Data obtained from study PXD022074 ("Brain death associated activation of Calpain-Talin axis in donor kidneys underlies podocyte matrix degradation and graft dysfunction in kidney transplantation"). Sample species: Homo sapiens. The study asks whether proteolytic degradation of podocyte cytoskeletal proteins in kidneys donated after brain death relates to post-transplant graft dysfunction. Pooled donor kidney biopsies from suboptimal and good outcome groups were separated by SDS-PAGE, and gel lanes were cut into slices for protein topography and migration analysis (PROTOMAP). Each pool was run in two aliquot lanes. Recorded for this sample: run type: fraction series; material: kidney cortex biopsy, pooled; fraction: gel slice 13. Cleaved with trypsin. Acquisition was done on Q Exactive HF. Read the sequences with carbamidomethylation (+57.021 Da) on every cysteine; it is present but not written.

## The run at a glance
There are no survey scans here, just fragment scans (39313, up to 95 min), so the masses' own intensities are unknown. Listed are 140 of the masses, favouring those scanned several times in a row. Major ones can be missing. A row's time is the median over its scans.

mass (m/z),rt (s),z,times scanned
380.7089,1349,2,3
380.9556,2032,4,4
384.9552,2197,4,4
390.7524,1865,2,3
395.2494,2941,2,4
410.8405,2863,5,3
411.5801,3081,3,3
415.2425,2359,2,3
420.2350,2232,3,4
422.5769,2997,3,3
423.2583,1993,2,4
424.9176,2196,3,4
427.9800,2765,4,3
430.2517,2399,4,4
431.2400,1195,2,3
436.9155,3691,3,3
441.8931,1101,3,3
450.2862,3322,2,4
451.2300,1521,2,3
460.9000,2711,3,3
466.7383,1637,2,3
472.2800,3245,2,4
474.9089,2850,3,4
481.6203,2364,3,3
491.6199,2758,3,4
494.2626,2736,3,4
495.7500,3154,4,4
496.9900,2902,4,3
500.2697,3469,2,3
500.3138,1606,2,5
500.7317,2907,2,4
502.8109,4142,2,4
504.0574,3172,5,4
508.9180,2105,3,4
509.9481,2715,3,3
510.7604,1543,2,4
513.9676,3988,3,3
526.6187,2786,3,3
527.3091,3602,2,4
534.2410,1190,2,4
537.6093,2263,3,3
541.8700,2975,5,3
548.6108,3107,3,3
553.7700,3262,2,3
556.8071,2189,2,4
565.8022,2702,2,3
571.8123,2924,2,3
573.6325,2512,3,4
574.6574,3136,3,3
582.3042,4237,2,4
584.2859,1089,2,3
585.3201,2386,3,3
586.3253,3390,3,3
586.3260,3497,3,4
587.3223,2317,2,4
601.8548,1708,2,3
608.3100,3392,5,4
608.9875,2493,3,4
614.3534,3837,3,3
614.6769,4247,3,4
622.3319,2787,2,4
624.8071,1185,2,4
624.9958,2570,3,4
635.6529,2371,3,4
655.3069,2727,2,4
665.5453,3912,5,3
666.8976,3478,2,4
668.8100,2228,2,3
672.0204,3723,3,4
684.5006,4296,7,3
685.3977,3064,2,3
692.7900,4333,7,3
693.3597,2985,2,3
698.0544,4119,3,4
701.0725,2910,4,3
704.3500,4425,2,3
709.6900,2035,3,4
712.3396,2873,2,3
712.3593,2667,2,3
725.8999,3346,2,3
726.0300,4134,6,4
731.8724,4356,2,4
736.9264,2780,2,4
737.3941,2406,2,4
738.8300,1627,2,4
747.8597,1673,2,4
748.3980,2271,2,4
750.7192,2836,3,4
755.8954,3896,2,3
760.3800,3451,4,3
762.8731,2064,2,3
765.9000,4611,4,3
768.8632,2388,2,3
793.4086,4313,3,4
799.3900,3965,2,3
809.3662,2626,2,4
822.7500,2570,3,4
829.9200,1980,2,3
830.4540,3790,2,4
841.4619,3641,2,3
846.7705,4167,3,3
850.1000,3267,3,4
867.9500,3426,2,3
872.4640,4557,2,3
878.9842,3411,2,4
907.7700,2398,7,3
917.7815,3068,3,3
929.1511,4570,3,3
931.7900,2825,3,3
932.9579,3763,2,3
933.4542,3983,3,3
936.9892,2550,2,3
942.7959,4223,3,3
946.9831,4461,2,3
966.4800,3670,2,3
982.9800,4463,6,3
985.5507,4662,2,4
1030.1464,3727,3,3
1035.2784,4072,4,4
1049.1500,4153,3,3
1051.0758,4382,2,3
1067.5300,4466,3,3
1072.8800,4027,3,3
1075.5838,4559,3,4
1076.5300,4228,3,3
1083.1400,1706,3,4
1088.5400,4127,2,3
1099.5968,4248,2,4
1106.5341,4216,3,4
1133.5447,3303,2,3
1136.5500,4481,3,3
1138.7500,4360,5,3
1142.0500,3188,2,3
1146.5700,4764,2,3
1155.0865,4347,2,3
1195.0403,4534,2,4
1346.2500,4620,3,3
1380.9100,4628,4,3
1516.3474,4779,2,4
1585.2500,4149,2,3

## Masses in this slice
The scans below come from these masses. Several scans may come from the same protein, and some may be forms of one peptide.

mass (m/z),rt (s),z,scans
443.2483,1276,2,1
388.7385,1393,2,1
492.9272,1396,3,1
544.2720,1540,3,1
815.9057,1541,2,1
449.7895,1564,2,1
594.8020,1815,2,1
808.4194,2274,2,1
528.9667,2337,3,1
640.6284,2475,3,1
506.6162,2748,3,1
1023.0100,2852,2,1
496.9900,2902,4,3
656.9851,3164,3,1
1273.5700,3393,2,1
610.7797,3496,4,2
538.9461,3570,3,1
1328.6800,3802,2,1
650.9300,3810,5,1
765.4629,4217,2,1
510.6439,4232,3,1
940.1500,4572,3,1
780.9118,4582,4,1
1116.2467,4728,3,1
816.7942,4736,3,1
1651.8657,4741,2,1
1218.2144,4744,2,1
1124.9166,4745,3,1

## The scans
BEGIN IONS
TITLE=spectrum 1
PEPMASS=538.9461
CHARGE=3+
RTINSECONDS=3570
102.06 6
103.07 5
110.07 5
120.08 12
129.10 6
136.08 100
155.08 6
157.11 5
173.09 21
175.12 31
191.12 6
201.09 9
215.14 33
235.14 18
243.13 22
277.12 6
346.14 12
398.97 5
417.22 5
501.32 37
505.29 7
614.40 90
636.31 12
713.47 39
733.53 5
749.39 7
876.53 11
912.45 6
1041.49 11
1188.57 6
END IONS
Proposed peptide: LELAFEYLMSKDR
P(correct): 98%
Matched peaks: 120.08 = Imm-F; 136.08 = Imm-Y; 175.12 = y1; 215.14 = a2; 243.13 = b2; 277.12 = int(FE); 636.31 = y5; 749.39 = y6; 912.45 = y7; 1041.49 = y8; 1188.57 = y9

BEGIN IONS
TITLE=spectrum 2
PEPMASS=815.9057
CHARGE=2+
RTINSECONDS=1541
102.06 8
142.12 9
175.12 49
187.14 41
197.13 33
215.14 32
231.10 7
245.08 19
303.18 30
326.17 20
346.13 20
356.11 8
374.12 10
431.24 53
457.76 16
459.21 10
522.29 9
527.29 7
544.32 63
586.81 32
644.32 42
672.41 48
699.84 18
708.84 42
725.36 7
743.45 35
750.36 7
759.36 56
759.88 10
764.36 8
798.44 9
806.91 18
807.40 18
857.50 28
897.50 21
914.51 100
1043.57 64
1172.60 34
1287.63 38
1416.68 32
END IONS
Proposed peptide: LTEDEEGNAKLQQR
P(correct): 99%
Matched peaks: 102.06 = Imm-E; 175.12 = y1; 187.14 = a2; 197.13 = b2-H2O; 215.14 = b2; 231.10 = int(TE); 245.08 = int(ED); 303.18 = y2; 326.17 = b3-H2O; 346.13 = int(TED); 356.11 = int(EDE-H2O); 374.12 = int(EDE); 431.24 = y3; 457.76 = y8^2+; 459.21 = b4; 522.29 = y9^2+; 527.29 = y4-NH3; 544.32 = y4; 586.81 = y10^2+; 644.32 = y11^2+; 672.41 = y5; 699.84 = y12-H2O^2+; 708.84 = y12^2+; 743.45 = y6; 750.36 = y13-H2O^2+; 759.36 = y13^2+; 806.91 = parent-H2O^2+; 807.40 = parent-NH3^2+; 857.50 = y7; 897.50 = y8-NH3; 914.51 = y8; 1043.57 = y9; 1172.60 = y10; 1287.63 = y11; 1416.68 = y12

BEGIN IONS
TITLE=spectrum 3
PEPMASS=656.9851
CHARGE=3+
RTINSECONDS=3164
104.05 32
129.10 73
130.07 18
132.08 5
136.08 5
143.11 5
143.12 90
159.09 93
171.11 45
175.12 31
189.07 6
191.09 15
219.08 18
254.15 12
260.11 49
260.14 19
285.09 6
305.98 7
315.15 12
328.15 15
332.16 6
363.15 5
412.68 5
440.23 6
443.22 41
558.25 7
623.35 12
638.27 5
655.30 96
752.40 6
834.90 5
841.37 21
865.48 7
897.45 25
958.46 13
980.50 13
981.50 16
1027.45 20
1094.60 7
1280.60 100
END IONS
Proposed peptide: AVMGAMKPGVWWPDMHR
P(correct): 99%
Matched peaks: 104.05 = Imm-M; 143.12 = a2; 159.09 = Imm-W; 171.11 = b2; 175.12 = y1; 189.07 = int(MG); 254.15 = int(PGV); 260.11 = int(MGA); 260.14 = int(MK); 328.15 = y5^2+; 412.68 = y6-NH3^2+; 440.23 = int(PGVW); 443.22 = y3; 558.25 = y4; 638.27 = y5-NH3; 655.30 = y5; 841.37 = y6; 1027.45 = y7; 1280.60 = y10

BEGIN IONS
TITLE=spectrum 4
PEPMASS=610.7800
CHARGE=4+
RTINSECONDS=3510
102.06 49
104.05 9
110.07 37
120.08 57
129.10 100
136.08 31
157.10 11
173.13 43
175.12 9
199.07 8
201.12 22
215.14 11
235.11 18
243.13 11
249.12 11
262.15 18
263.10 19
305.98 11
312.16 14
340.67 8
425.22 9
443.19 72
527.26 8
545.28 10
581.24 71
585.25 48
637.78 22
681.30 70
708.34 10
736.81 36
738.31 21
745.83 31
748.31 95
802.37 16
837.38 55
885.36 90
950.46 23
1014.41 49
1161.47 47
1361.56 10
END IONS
Proposed peptide: VGMKEYELESLFEHYCYSR
P(correct): 99%
Matched peaks: 102.06 = Imm-E; 104.05 = Imm-M; 110.07 = Imm-H; 120.08 = Imm-F; 129.10 = a2; 136.08 = Imm-Y; 157.10 = b2; 173.13 = int(SL-CO); 175.12 = y1; 201.12 = int(SL); 215.14 = int(EL-CO); 243.13 = int(EL); 262.15 = y2; 425.22 = y3; 443.19 = y6^2+; 527.26 = b5-H2O; 545.28 = b5; 581.24 = y8^2+; 585.25 = y4; 637.78 = y9^2+; 681.30 = y10^2+; 708.34 = b6; 736.81 = y11-H2O^2+; 745.83 = y11^2+; 748.31 = y5; 802.37 = y12^2+; 837.38 = b7; 885.36 = y6; 950.46 = b8; 1014.41 = y7; 1161.47 = y8

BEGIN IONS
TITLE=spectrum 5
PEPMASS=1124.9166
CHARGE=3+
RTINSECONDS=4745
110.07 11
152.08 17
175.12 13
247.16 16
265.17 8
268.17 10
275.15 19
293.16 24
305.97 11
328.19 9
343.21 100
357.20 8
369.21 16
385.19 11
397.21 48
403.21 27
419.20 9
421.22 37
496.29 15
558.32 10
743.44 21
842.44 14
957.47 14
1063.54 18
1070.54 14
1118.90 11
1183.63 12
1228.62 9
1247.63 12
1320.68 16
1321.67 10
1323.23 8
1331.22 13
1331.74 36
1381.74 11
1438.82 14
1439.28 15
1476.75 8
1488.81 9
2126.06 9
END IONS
Proposed peptide: (+42.01)-HLQPGMVLTVEPGIYFIDHLLDEALADPAR
P(correct): 35%
Matched peaks: 110.07 = Imm-H; 152.08 = a1; 175.12 = y1; 265.17 = a2; 268.17 = int(PGI); 275.15 = b2-H2O; 293.16 = b2; 343.21 = y3; 357.20 = y7^2+; 385.19 = int(PGMV); 397.21 = int(EPGI); 403.21 = b7^2+; 421.22 = b3; 842.44 = y8; 957.47 = y9; 1063.54 = y19^2+; 1070.54 = y10; 1118.90 = parent-H2O^3+; 1183.63 = y11; 1247.63 = b11; 1320.68 = y12; 1321.67 = b23-H2O^2+; 1476.75 = y27^2+; 2126.06 = y19

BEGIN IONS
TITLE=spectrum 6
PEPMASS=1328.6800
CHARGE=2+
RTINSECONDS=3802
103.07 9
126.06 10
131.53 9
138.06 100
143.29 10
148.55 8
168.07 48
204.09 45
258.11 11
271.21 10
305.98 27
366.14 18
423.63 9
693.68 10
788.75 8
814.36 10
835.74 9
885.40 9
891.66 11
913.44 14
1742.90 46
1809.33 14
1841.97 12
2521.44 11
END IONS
Proposed peptide: AQQETQQVPTEEVSLEVLLSNGQK as its M+1 isotope
P(correct): 60%
Matched peaks: 814.36 = b7; 913.44 = b8; 1742.90 = y16; 1841.97 = y17

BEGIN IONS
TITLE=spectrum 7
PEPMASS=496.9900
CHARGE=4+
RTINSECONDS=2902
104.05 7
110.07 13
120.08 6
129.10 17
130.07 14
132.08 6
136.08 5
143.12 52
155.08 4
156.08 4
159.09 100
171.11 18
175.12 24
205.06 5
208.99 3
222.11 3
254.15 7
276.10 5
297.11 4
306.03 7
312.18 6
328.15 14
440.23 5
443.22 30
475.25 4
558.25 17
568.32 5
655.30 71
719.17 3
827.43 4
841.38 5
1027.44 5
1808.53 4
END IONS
Against scan 3, this peptide measures about 16.00 Da heavier. Recurring here: that scan's b2, y1, y3, y4, y5, y5^2+, y6 and y7.
Proposed peptide: AVMGAM(+15.99)KPGVWWPDMHR
P(correct): 55%
Other contenders: AVM(+15.99)GAMKPGVWWPDMHR (45%)
Positional isomers that this scan does not fully resolve.
Matched peaks for the leading candidate: 104.05 = Imm-M; 110.07 = Imm-H; 143.12 = a2; 155.08 = int(PG); 159.09 = Imm-W; 171.11 = b2; 175.12 = y1; 222.11 = y3^2+; 254.15 = int(PGV); 276.10 = int(GAM(+15.99)); 312.18 = y2; 328.15 = y5^2+; 440.23 = int(PGVW); 443.22 = y3; 558.25 = y4; 655.30 = y5; 841.38 = y6; 1027.44 = y7

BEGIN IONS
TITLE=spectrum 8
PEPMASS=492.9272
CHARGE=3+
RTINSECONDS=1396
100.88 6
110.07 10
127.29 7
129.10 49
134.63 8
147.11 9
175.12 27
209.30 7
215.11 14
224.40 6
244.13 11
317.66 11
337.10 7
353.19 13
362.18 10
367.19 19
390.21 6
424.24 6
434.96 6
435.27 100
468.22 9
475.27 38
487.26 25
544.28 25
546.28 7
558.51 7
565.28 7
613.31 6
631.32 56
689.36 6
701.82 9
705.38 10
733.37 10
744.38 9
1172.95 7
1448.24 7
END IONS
Proposed peptide: VHRDGPALSGPQSR
P(correct): 99%
Matched peaks: 110.07 = Imm-H; 175.12 = y1; 244.13 = y4^2+; 362.18 = y11^3+; 367.19 = b7^2+; 390.21 = y3; 487.26 = y4; 544.28 = y5; 565.28 = b5; 613.31 = y6-H2O; 631.32 = y6; 689.36 = y13^2+; 705.38 = a7; 733.37 = b7

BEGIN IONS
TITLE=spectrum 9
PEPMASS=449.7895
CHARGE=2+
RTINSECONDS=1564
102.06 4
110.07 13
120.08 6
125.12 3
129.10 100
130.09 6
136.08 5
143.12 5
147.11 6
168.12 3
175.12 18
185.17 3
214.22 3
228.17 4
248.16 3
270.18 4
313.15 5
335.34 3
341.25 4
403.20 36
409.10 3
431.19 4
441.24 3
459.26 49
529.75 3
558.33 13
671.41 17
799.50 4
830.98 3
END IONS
Proposed peptide: VKLVPNTK
P(correct): 99%
Matched peaks: 129.10 = y1-H2O; 130.09 = y1-NH3; 147.11 = y1; 228.17 = b2; 248.16 = y2; 313.15 = int(PNT); 341.25 = b3; 441.24 = y4-H2O; 459.26 = y4; 558.33 = y5; 671.41 = y6; 799.50 = y7

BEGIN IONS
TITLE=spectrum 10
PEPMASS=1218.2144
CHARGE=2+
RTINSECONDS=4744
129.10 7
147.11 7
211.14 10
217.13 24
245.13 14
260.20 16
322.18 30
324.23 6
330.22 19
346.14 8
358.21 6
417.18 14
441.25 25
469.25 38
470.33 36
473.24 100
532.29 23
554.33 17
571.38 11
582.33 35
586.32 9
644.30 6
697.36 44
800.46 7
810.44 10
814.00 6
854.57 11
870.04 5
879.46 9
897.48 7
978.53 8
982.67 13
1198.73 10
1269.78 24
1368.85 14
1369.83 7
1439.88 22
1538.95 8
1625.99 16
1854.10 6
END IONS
Proposed peptide: (-17.03)-QLPFIDISVAVATDKGLLTPIIK
P(correct): 99%
Matched peaks: 129.10 = y1-H2O; 147.11 = y1; 211.14 = int(LP); 217.13 = int(PF-CO); 245.13 = int(PF); 260.20 = y2; 322.18 = b3; 324.23 = int(PII); 358.21 = int(LPF); 441.25 = a4; 469.25 = b4; 470.33 = y4; 473.24 = int(PFID); 554.33 = a5; 571.38 = y5; 582.33 = b5; 586.32 = int(PFIDI); 697.36 = b6; 810.44 = b7; 854.57 = y8; 870.04 = y17^2+; 879.46 = b8-H2O; 897.48 = b8; 978.53 = b9-H2O; 982.67 = y9; 1198.73 = y11; 1269.78 = y12; 1368.85 = y13; 1439.88 = y14; 1538.95 = y15; 1625.99 = y16; 1854.10 = y18

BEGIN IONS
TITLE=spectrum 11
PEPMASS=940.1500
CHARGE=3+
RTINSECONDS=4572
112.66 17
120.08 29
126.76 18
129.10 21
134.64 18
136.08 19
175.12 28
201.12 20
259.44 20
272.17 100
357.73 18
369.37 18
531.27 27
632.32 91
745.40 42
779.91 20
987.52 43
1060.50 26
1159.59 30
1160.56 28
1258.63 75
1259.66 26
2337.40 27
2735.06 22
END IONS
Proposed peptide: GFGGVRIEEDVVVTDSGIELLTCVPR as its M+1 isotope
P(correct): 90%
Matched peaks: 120.08 = Imm-F; 175.12 = y1; 201.12 = int(VT); 272.17 = y2; 531.27 = y4; 632.32 = y5; 745.40 = y6; 987.52 = y8; 1060.50 = b10; 1159.59 = b11; 1258.63 = b12

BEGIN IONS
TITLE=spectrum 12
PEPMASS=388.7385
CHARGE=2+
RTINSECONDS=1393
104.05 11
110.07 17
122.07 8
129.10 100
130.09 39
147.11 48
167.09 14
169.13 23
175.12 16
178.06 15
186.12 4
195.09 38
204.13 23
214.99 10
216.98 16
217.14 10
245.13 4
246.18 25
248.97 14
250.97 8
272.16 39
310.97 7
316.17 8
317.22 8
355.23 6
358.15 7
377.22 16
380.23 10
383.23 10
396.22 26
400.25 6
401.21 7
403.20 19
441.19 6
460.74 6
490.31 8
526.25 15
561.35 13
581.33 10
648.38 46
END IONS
Proposed peptide: KSAIMVK
P(correct): 99%
Matched peaks: 104.05 = Imm-M; 129.10 = y1-H2O; 130.09 = y1-NH3; 147.11 = y1; 246.18 = y2; 272.16 = int(SAI); 316.17 = int(AIM); 377.22 = y3; 380.23 = parent-NH3^2+; 383.23 = b4-NH3; 400.25 = b4; 403.20 = int(SAIM); 490.31 = y4; 561.35 = y5; 648.38 = y6

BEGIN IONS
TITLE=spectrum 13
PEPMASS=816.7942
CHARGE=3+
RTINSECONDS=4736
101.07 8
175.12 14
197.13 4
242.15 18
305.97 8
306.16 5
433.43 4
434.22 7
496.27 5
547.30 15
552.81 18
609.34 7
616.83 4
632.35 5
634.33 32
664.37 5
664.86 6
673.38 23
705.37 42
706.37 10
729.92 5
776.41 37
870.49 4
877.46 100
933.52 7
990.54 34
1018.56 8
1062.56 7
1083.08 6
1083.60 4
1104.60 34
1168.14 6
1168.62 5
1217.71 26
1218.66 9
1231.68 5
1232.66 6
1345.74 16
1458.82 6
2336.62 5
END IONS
Proposed peptide: IGLETSLRYAIQLITAASLVCR
P(correct): 99%
Matched peaks: 101.07 = Imm-Q; 175.12 = y1; 242.15 = int(IQ); 434.22 = y3; 496.27 = b5-H2O; 547.30 = y4; 552.81 = b10^2+; 609.34 = b11^2+; 634.33 = y5; 664.37 = b12-H2O^2+; 664.86 = b12-NH3^2+; 673.38 = b12^2+; 705.37 = y6; 729.92 = b13^2+; 776.41 = y7; 870.49 = b8; 877.46 = y8; 990.54 = y9; 1018.56 = y18^2+; 1083.08 = y19^2+; 1104.60 = b10; 1168.14 = y21^2+; 1217.71 = b11; 1231.68 = y11; 1345.74 = b12; 1458.82 = b13

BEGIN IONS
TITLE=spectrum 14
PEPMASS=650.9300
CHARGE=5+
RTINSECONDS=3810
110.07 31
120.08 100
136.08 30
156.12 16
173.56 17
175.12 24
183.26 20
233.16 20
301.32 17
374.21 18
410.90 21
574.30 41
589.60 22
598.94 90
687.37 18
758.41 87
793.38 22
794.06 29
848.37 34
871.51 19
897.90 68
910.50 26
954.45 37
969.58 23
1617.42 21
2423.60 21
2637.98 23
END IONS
Proposed peptide: ADSDPHGPHTCGHVLNVIIGSNVLALAEAQR as its M+2 isotope
P(correct): 55%
Other contenders: ADSDPHGPHTCGHVLNVIIGSN(+0.98)VLALAEAQR as its M+1 isotope (30%)
The 1 Da shift has two readings: isotope or deamidation.
Matched peaks for the leading candidate: 110.07 = Imm-H; 175.12 = y1; 374.21 = y3; 574.30 = y5; 598.94 = b17^3+; 687.37 = y6; 758.41 = y7; 793.38 = b23^3+; 848.37 = b16^2+; 871.51 = y8; 897.90 = b17^2+; 954.45 = b18^2+

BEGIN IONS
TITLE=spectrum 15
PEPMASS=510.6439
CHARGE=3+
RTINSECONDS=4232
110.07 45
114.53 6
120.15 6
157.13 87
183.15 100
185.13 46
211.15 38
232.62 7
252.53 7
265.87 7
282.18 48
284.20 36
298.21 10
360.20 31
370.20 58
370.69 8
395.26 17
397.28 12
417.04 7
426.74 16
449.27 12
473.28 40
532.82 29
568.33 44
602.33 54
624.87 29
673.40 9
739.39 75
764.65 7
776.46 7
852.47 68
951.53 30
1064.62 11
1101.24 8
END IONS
Proposed peptide: ALPLALVLHELGAGR
P(correct): 99%
Matched peaks: 110.07 = Imm-H; 157.13 = a2; 183.15 = int(LP-CO); 185.13 = b2; 211.15 = int(LP); 282.18 = b3; 284.20 = int(ALV); 298.21 = int(LAL); 360.20 = y4; 370.20 = y7^2+; 395.26 = b4; 397.28 = int(LALV); 426.74 = y8^2+; 449.27 = y13^3+; 473.28 = y5; 532.82 = y10^2+; 568.33 = y11^2+; 602.33 = y6; 624.87 = y12^2+; 673.40 = y13^2+; 739.39 = y7; 852.47 = y8; 951.53 = y9; 1064.62 = y10

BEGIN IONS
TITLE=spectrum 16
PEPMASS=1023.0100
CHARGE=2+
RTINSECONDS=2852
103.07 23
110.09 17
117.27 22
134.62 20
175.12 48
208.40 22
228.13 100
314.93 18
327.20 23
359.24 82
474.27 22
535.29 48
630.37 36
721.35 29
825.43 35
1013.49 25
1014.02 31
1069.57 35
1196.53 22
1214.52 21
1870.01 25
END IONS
Proposed peptide: VQVFEGAEDNLPDRDALR as its M+1 isotope
P(correct): 90%
Matched peaks: 175.12 = y1; 228.13 = b2; 327.20 = b3; 359.24 = y3; 474.27 = b4; 535.29 = y9^2+; 630.37 = y5; 721.35 = y13^2+; 825.43 = y7-NH3; 1013.49 = parent-H2O^2+; 1069.57 = y9

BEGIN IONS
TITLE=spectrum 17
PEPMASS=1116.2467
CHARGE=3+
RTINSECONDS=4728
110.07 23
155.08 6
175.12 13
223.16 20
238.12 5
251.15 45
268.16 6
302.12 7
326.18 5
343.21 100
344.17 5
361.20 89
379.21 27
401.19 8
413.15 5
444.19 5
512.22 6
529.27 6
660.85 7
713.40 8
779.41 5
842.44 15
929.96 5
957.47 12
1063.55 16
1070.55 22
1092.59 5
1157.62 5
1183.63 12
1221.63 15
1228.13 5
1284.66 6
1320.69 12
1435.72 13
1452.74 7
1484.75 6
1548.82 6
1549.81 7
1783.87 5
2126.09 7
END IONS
Proposed peptide: HLQPGM(+15.99)VLTVEPGIYFIDHLLDEALADPAR
P(correct): 99%
Matched peaks: 110.07 = Imm-H; 155.08 = int(PG); 175.12 = y1; 223.16 = a2; 251.15 = b2; 268.16 = int(PGI); 302.12 = int(PGM(+15.99)); 326.18 = y3-NH3; 343.21 = y3; 361.20 = b3-H2O; 379.21 = b3; 401.19 = int(PGM(+15.99)V); 529.27 = y5; 660.85 = y12^2+; 713.40 = y7; 842.44 = y8; 929.96 = y16^2+; 957.47 = y9; 1063.55 = y19^2+; 1070.55 = y10; 1092.59 = b10; 1183.63 = y11; 1221.63 = b11; 1228.13 = y22^2+; 1284.66 = y23^2+; 1320.69 = y12; 1435.72 = y13; 1484.75 = y27^2+; 1548.82 = y14; 2126.09 = y19

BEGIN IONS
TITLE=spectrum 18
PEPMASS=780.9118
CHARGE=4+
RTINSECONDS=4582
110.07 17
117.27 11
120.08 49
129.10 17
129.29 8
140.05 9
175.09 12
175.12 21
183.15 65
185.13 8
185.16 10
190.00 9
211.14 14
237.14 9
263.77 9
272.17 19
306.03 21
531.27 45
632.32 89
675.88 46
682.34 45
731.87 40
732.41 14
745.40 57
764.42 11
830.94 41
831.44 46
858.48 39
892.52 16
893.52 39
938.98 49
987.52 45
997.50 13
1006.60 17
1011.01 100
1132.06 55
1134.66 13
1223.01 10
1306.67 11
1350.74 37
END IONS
Proposed peptide: FRGFGGVRIEEDVVVTDSGIELLTCVPR
P(correct): 90%
Matched peaks: 120.08 = Imm-F; 175.12 = y1; 272.17 = y2; 531.27 = y4; 632.32 = y5; 682.34 = b12^2+; 731.87 = b13^2+; 745.40 = y6; 830.94 = b15^2+; 831.44 = b15^2+ isotope; 858.48 = y7; 938.98 = b17^2+; 987.52 = y8; 1011.01 = b19^2+; 1132.06 = b21^2+

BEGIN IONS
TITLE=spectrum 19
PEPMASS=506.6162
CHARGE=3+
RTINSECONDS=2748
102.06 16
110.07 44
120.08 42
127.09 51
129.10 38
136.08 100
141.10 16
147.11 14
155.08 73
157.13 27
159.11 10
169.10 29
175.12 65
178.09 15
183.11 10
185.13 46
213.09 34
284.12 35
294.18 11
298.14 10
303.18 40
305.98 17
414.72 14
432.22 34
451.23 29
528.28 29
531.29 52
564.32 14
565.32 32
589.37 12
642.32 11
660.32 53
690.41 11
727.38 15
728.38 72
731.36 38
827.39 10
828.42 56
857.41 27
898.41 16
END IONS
Proposed peptide: KLFSLTPAEVEQR
P(correct): 99%
Matched peaks: 102.06 = Imm-E; 120.08 = Imm-F; 175.12 = y1; 298.14 = int(PAE); 303.18 = y2; 414.72 = y7^2+; 432.22 = y3; 531.29 = y4; 589.37 = b5; 642.32 = y5-H2O; 660.32 = y5; 690.41 = b6; 731.36 = y6; 828.42 = y7

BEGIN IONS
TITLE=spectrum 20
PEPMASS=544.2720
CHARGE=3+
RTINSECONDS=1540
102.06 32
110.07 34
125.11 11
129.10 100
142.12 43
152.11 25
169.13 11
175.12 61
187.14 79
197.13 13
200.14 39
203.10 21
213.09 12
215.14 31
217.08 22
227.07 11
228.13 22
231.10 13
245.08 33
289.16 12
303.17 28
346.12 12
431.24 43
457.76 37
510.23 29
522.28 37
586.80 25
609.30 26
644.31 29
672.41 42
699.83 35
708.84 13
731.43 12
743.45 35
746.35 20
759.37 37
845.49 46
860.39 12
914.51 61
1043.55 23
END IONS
The same neutral mass as scan 2, at another charge and at about the same time. The peaks in common include that scan's y8, y8^2+, y9, y9^2+, y10^2+, y11^2+, y12^2+ and y13^2+.
Proposed peptide: LTEDEEGNAKLQQR
P(correct): 99%
Matched peaks: 102.06 = Imm-E; 175.12 = y1; 187.14 = a2; 197.13 = b2-H2O; 200.14 = int(AK); 203.10 = int(TE-CO); 213.09 = int(TE-H2O); 215.14 = b2; 217.08 = int(ED-CO); 227.07 = int(ED-H2O); 231.10 = int(TE); 245.08 = int(ED); 303.17 = y2; 346.12 = int(TED); 431.24 = y3; 457.76 = y8^2+; 522.28 = y9^2+; 586.80 = y10^2+; 644.31 = y11^2+; 672.41 = y5; 699.83 = y12-H2O^2+; 708.84 = y12^2+; 743.45 = y6; 759.37 = y13^2+; 914.51 = y8; 1043.55 = y9

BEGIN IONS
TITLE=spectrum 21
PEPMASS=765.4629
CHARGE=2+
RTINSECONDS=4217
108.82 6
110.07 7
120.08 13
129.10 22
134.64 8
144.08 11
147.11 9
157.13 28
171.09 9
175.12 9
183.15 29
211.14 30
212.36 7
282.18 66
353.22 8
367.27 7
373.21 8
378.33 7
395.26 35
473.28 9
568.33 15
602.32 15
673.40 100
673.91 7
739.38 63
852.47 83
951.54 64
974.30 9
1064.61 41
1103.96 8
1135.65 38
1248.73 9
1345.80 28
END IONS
Same neutral mass as scan 15, at another charge and at about the same time. Recurring here: scan 15's y5, y6, y7, y8, y9, y10, y11^2+ and y13^2+.
Proposed peptide: ALPLALVLHELGAGR
P(correct): 99%
Matched peaks: 110.07 = Imm-H; 157.13 = a2; 175.12 = y1; 183.15 = int(LP-CO); 211.14 = int(LP); 282.18 = b3; 367.27 = a4; 395.26 = b4; 473.28 = y5; 568.33 = y11^2+; 602.32 = y6; 673.40 = y13^2+; 739.38 = y7; 852.47 = y8; 951.54 = y9; 1064.61 = y10; 1135.65 = y11; 1248.73 = y12; 1345.80 = y13

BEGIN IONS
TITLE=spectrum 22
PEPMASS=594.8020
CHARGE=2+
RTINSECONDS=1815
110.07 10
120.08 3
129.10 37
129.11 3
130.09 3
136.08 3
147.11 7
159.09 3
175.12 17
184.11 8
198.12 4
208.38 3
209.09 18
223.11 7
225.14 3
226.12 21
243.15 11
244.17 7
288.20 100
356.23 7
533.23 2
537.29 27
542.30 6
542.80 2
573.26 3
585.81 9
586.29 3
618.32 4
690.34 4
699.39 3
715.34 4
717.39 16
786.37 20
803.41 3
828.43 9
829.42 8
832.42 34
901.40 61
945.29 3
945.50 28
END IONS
Proposed peptide: DGGRLSEADIR
P(correct): 99%
Matched peaks: 129.11 = Imm-R; 175.12 = y1; 288.20 = y2; 537.29 = y10^2+; 585.81 = parent-H2O^2+; 586.29 = b6; 690.34 = y6; 715.34 = b7; 786.37 = b8; 803.41 = y7; 901.40 = b9

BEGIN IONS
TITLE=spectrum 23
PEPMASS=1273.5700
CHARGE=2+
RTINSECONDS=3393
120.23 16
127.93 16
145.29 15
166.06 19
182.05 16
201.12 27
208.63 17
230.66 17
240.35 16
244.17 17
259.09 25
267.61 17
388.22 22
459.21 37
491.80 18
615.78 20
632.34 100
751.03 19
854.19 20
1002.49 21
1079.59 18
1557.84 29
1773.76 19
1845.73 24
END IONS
Proposed peptide: TVEEIEACMAGCDKAFTPFSGPK as its M+1 isotope
P(correct): 90%
Matched peaks: 201.12 = b2; 244.17 = y2; 259.09 = int(EE); 388.22 = y4; 459.21 = b4; 632.34 = y6; 1079.59 = y10; 1773.76 = y16

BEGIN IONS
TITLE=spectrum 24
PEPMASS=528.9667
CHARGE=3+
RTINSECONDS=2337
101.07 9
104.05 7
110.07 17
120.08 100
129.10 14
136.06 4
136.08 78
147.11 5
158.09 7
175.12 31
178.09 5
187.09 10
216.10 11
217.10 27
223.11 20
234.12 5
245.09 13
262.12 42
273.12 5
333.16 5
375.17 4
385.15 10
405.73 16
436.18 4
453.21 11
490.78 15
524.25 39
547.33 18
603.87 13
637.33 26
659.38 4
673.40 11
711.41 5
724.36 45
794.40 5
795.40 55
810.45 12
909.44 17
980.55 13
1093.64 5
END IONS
Proposed peptide: YSQLLGLHEQLRK
P(correct): 99%
Matched peaks: 101.07 = Imm-Q; 110.07 = Imm-H; 129.10 = y1-H2O; 136.08 = Imm-Y; 147.11 = y1; 223.11 = a2; 405.73 = y6^2+; 490.78 = y8^2+; 547.33 = y9^2+; 603.87 = y10^2+; 659.38 = y11-NH3^2+; 673.40 = y5; 711.41 = y12^2+; 810.45 = y6; 980.55 = y8; 1093.64 = y9
Apparently also in the isolation window: FNASIAYDR/2 at m/z 528.76, with 175.12 = y1; 262.12 = b2; 333.16 = b3; 453.21 = y3; 524.25 = y4; 637.33 = y5; 724.36 = y6; 795.40 = y7; 909.44 = y8

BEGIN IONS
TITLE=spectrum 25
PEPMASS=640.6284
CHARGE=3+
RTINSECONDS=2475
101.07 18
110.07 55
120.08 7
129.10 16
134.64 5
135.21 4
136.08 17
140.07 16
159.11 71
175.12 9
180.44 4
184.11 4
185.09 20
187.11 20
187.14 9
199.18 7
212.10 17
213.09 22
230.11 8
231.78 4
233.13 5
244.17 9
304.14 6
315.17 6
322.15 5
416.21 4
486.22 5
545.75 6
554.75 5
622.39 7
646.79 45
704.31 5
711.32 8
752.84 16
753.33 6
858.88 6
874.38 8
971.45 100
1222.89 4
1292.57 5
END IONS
Proposed peptide: SVQTPDPSHPYGFSNMR
P(correct): 99%
Matched peaks: 101.07 = Imm-Q; 110.07 = Imm-H; 120.08 = Imm-F; 136.08 = Imm-Y; 159.11 = a2; 175.12 = y1; 185.09 = int(PS); 187.11 = b2; 212.10 = int(QT-H2O); 213.09 = int(PD); 230.11 = int(QT); 304.14 = int(PSH-H2O); 315.17 = b3; 322.15 = int(PSH); 416.21 = b4; 486.22 = y8^2+; 545.75 = y9-H2O^2+; 554.75 = y9^2+; 646.79 = y11^2+; 704.31 = y12^2+; 711.32 = y6; 752.84 = y13^2+; 858.88 = y15-NH3^2+; 874.38 = y7; 971.45 = y8; 1292.57 = y11

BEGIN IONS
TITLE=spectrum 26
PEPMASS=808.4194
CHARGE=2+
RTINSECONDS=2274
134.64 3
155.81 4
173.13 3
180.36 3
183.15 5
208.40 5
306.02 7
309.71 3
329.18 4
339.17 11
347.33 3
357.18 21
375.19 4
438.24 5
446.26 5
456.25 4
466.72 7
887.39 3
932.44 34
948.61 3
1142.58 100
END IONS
Proposed peptide: VTSSVPLPSGSTSSPGR
P(correct): 60%
Matched peaks: 173.13 = a2; 357.18 = b4-H2O; 375.19 = b4; 456.25 = b5-H2O; 466.72 = y10^2+; 932.44 = y10; 1142.58 = y12

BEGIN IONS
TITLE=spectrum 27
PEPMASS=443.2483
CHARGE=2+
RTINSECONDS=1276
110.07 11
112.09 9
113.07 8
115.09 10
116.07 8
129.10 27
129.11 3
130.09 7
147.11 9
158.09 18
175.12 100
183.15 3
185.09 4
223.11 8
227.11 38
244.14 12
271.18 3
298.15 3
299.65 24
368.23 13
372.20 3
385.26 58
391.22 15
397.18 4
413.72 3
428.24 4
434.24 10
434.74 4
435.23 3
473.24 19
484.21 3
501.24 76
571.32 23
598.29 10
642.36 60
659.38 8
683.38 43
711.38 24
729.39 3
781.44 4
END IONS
Proposed peptide: SRAGEPLR
P(correct): 99%
Matched peaks: 112.09 = Imm-R-NH3; 129.11 = Imm-R; 158.09 = y1-NH3; 175.12 = y1; 227.11 = b2-NH3; 244.14 = b2; 271.18 = y2-NH3; 298.15 = b3-NH3; 299.65 = b6^2+; 368.23 = y3-NH3; 372.20 = b4; 385.26 = y3; 391.22 = y7-NH3^2+; 434.24 = parent-H2O^2+; 434.74 = parent-NH3^2+; 473.24 = a5; 484.21 = b5-NH3; 501.24 = b5; 571.32 = y5; 598.29 = b6; 642.36 = y6; 683.38 = a7; 711.38 = b7; 781.44 = y7-NH3

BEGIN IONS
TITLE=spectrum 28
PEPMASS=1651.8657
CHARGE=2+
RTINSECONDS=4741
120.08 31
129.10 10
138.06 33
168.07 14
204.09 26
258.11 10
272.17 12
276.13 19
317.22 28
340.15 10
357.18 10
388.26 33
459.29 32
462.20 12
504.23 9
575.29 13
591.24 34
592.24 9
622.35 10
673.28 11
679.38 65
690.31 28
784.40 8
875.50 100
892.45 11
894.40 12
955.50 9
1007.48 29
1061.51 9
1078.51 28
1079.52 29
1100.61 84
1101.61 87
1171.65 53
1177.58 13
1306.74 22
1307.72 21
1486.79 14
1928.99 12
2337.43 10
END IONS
Proposed peptide: DAFQEVFGLAVVVGEAGQSNIAPQPVGYAAGLK
P(correct): 90%
Matched peaks: 120.08 = Imm-F; 129.10 = y1-H2O; 258.11 = int(QE); 276.13 = int(FQ); 317.22 = y3; 357.18 = int(QEV); 388.26 = y4; 459.29 = y5; 462.20 = b4; 591.24 = b5; 622.35 = y6; 673.28 = b6-NH3; 679.38 = y7; 690.31 = b6; 875.50 = y9; 894.40 = b8; 955.50 = y20-H2O^2+; 1007.48 = b9; 1078.51 = b10; 1079.52 = b10 isotope; 1100.61 = y11; 1101.61 = y11 isotope; 1171.65 = y12; 1177.58 = b11

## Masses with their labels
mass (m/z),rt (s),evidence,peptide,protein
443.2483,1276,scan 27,SRAGEPLR,TYMP
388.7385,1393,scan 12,KSAIMVK,ACOX1
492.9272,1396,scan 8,VHRDGPALSGPQSR,TYMP
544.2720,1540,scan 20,LTEDEEGNAKLQQR,PDHX
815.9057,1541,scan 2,LTEDEEGNAKLQQR,PDHX
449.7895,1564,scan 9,VKLVPNTK,TM9SF3
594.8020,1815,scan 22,DGGRLSEADIR,TYMP
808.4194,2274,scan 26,VTSSVPLPSGSTSSPGR (uncertain),"SNX17, if the peptide is right"
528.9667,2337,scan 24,YSQLLGLHEQLRK,SNX17
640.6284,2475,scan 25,SVQTPDPSHPYGFSNMR,SLC30A9
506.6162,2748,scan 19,KLFSLTPAEVEQR,SNX17
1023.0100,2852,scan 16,VQVFEGAEDNLPDRDALR as its M+1 isotope,GLYCTK
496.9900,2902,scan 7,AVMGAM(+15.99)KPGVWWPDMHR (site uncertain),PEPD
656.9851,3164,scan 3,AVMGAMKPGVWWPDMHR,PEPD
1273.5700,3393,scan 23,TVEEIEACMAGCDKAFTPFSGPK as its M+1 isotope,PEPD
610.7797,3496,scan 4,VGMKEYELESLFEHYCYSR,PEPD
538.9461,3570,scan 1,LELAFEYLMSKDR,SNX17
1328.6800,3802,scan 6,AQQETQQVPTEEVSLEVLLSNGQK as its M+1 isotope (uncertain),"SNX17, if the peptide is right"
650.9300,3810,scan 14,ADSDPHGPHTCGHVLNVIIGSNVLALAEAQR as its M+2 isotope (uncertain),GLYCTK
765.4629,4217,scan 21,ALPLALVLHELGAGR,TYMP
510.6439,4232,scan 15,ALPLALVLHELGAGR,TYMP
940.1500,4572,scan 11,GFGGVRIEEDVVVTDSGIELLTCVPR as its M+1 isotope,PEPD
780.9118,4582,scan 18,FRGFGGVRIEEDVVVTDSGIELLTCVPR,PEPD
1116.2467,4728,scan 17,HLQPGM(+15.99)VLTVEPGIYFIDHLLDEALADPAR,PEPD
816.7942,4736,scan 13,IGLETSLRYAIQLITAASLVCR,RUVBL2
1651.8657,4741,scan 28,DAFQEVFGLAVVVGEAGQSNIAPQPVGYAAGLK,PRRC1
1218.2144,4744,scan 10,(-17.03)-QLPFIDISVAVATDKGLLTPIIK,PDHX
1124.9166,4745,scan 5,(+42.01)-HLQPGMVLTVEPGIYFIDHLLDEALADPAR (only a guess),"PEPD, if the peptide is right"

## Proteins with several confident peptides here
- Scans 1, 19 and 24: 3 peptides of Sorting nexin-17 (SNX17, Q15036). These scans cover residues 37-49, 63-75 and 346-358 of its 470 residues. Scans 6 and 26 may belong here too.
- Scans 2, 10 and 20: 2 peptides of Pyruvate dehydrogenase protein X component, mitochondrial (PDHX, O00330). These scans cover residues 357-379 and 451-464 of its 501 residues.
- Scans 3, 4, 7, 11, 17, 18 and 23: 6 peptides of Xaa-Pro dipeptidase (PEPD, P12955). These scans cover residues 215-233, 315-331, 402-431 and 443-493 of its 493 residues. Scan 5 may belong here too.
- Scans 8, 15, 21, 22 and 27: 4 peptides of Thymidine phosphorylase (TYMP, P19971). These scans cover residues 45-55, 394-416 and 440-453 of its 482 residues.
- Scans 14 and 16: 2 peptides of Glycerate kinase (GLYCTK, Q8IVS8). These scans cover residues 136-153 and 291-321 of its 523 residues.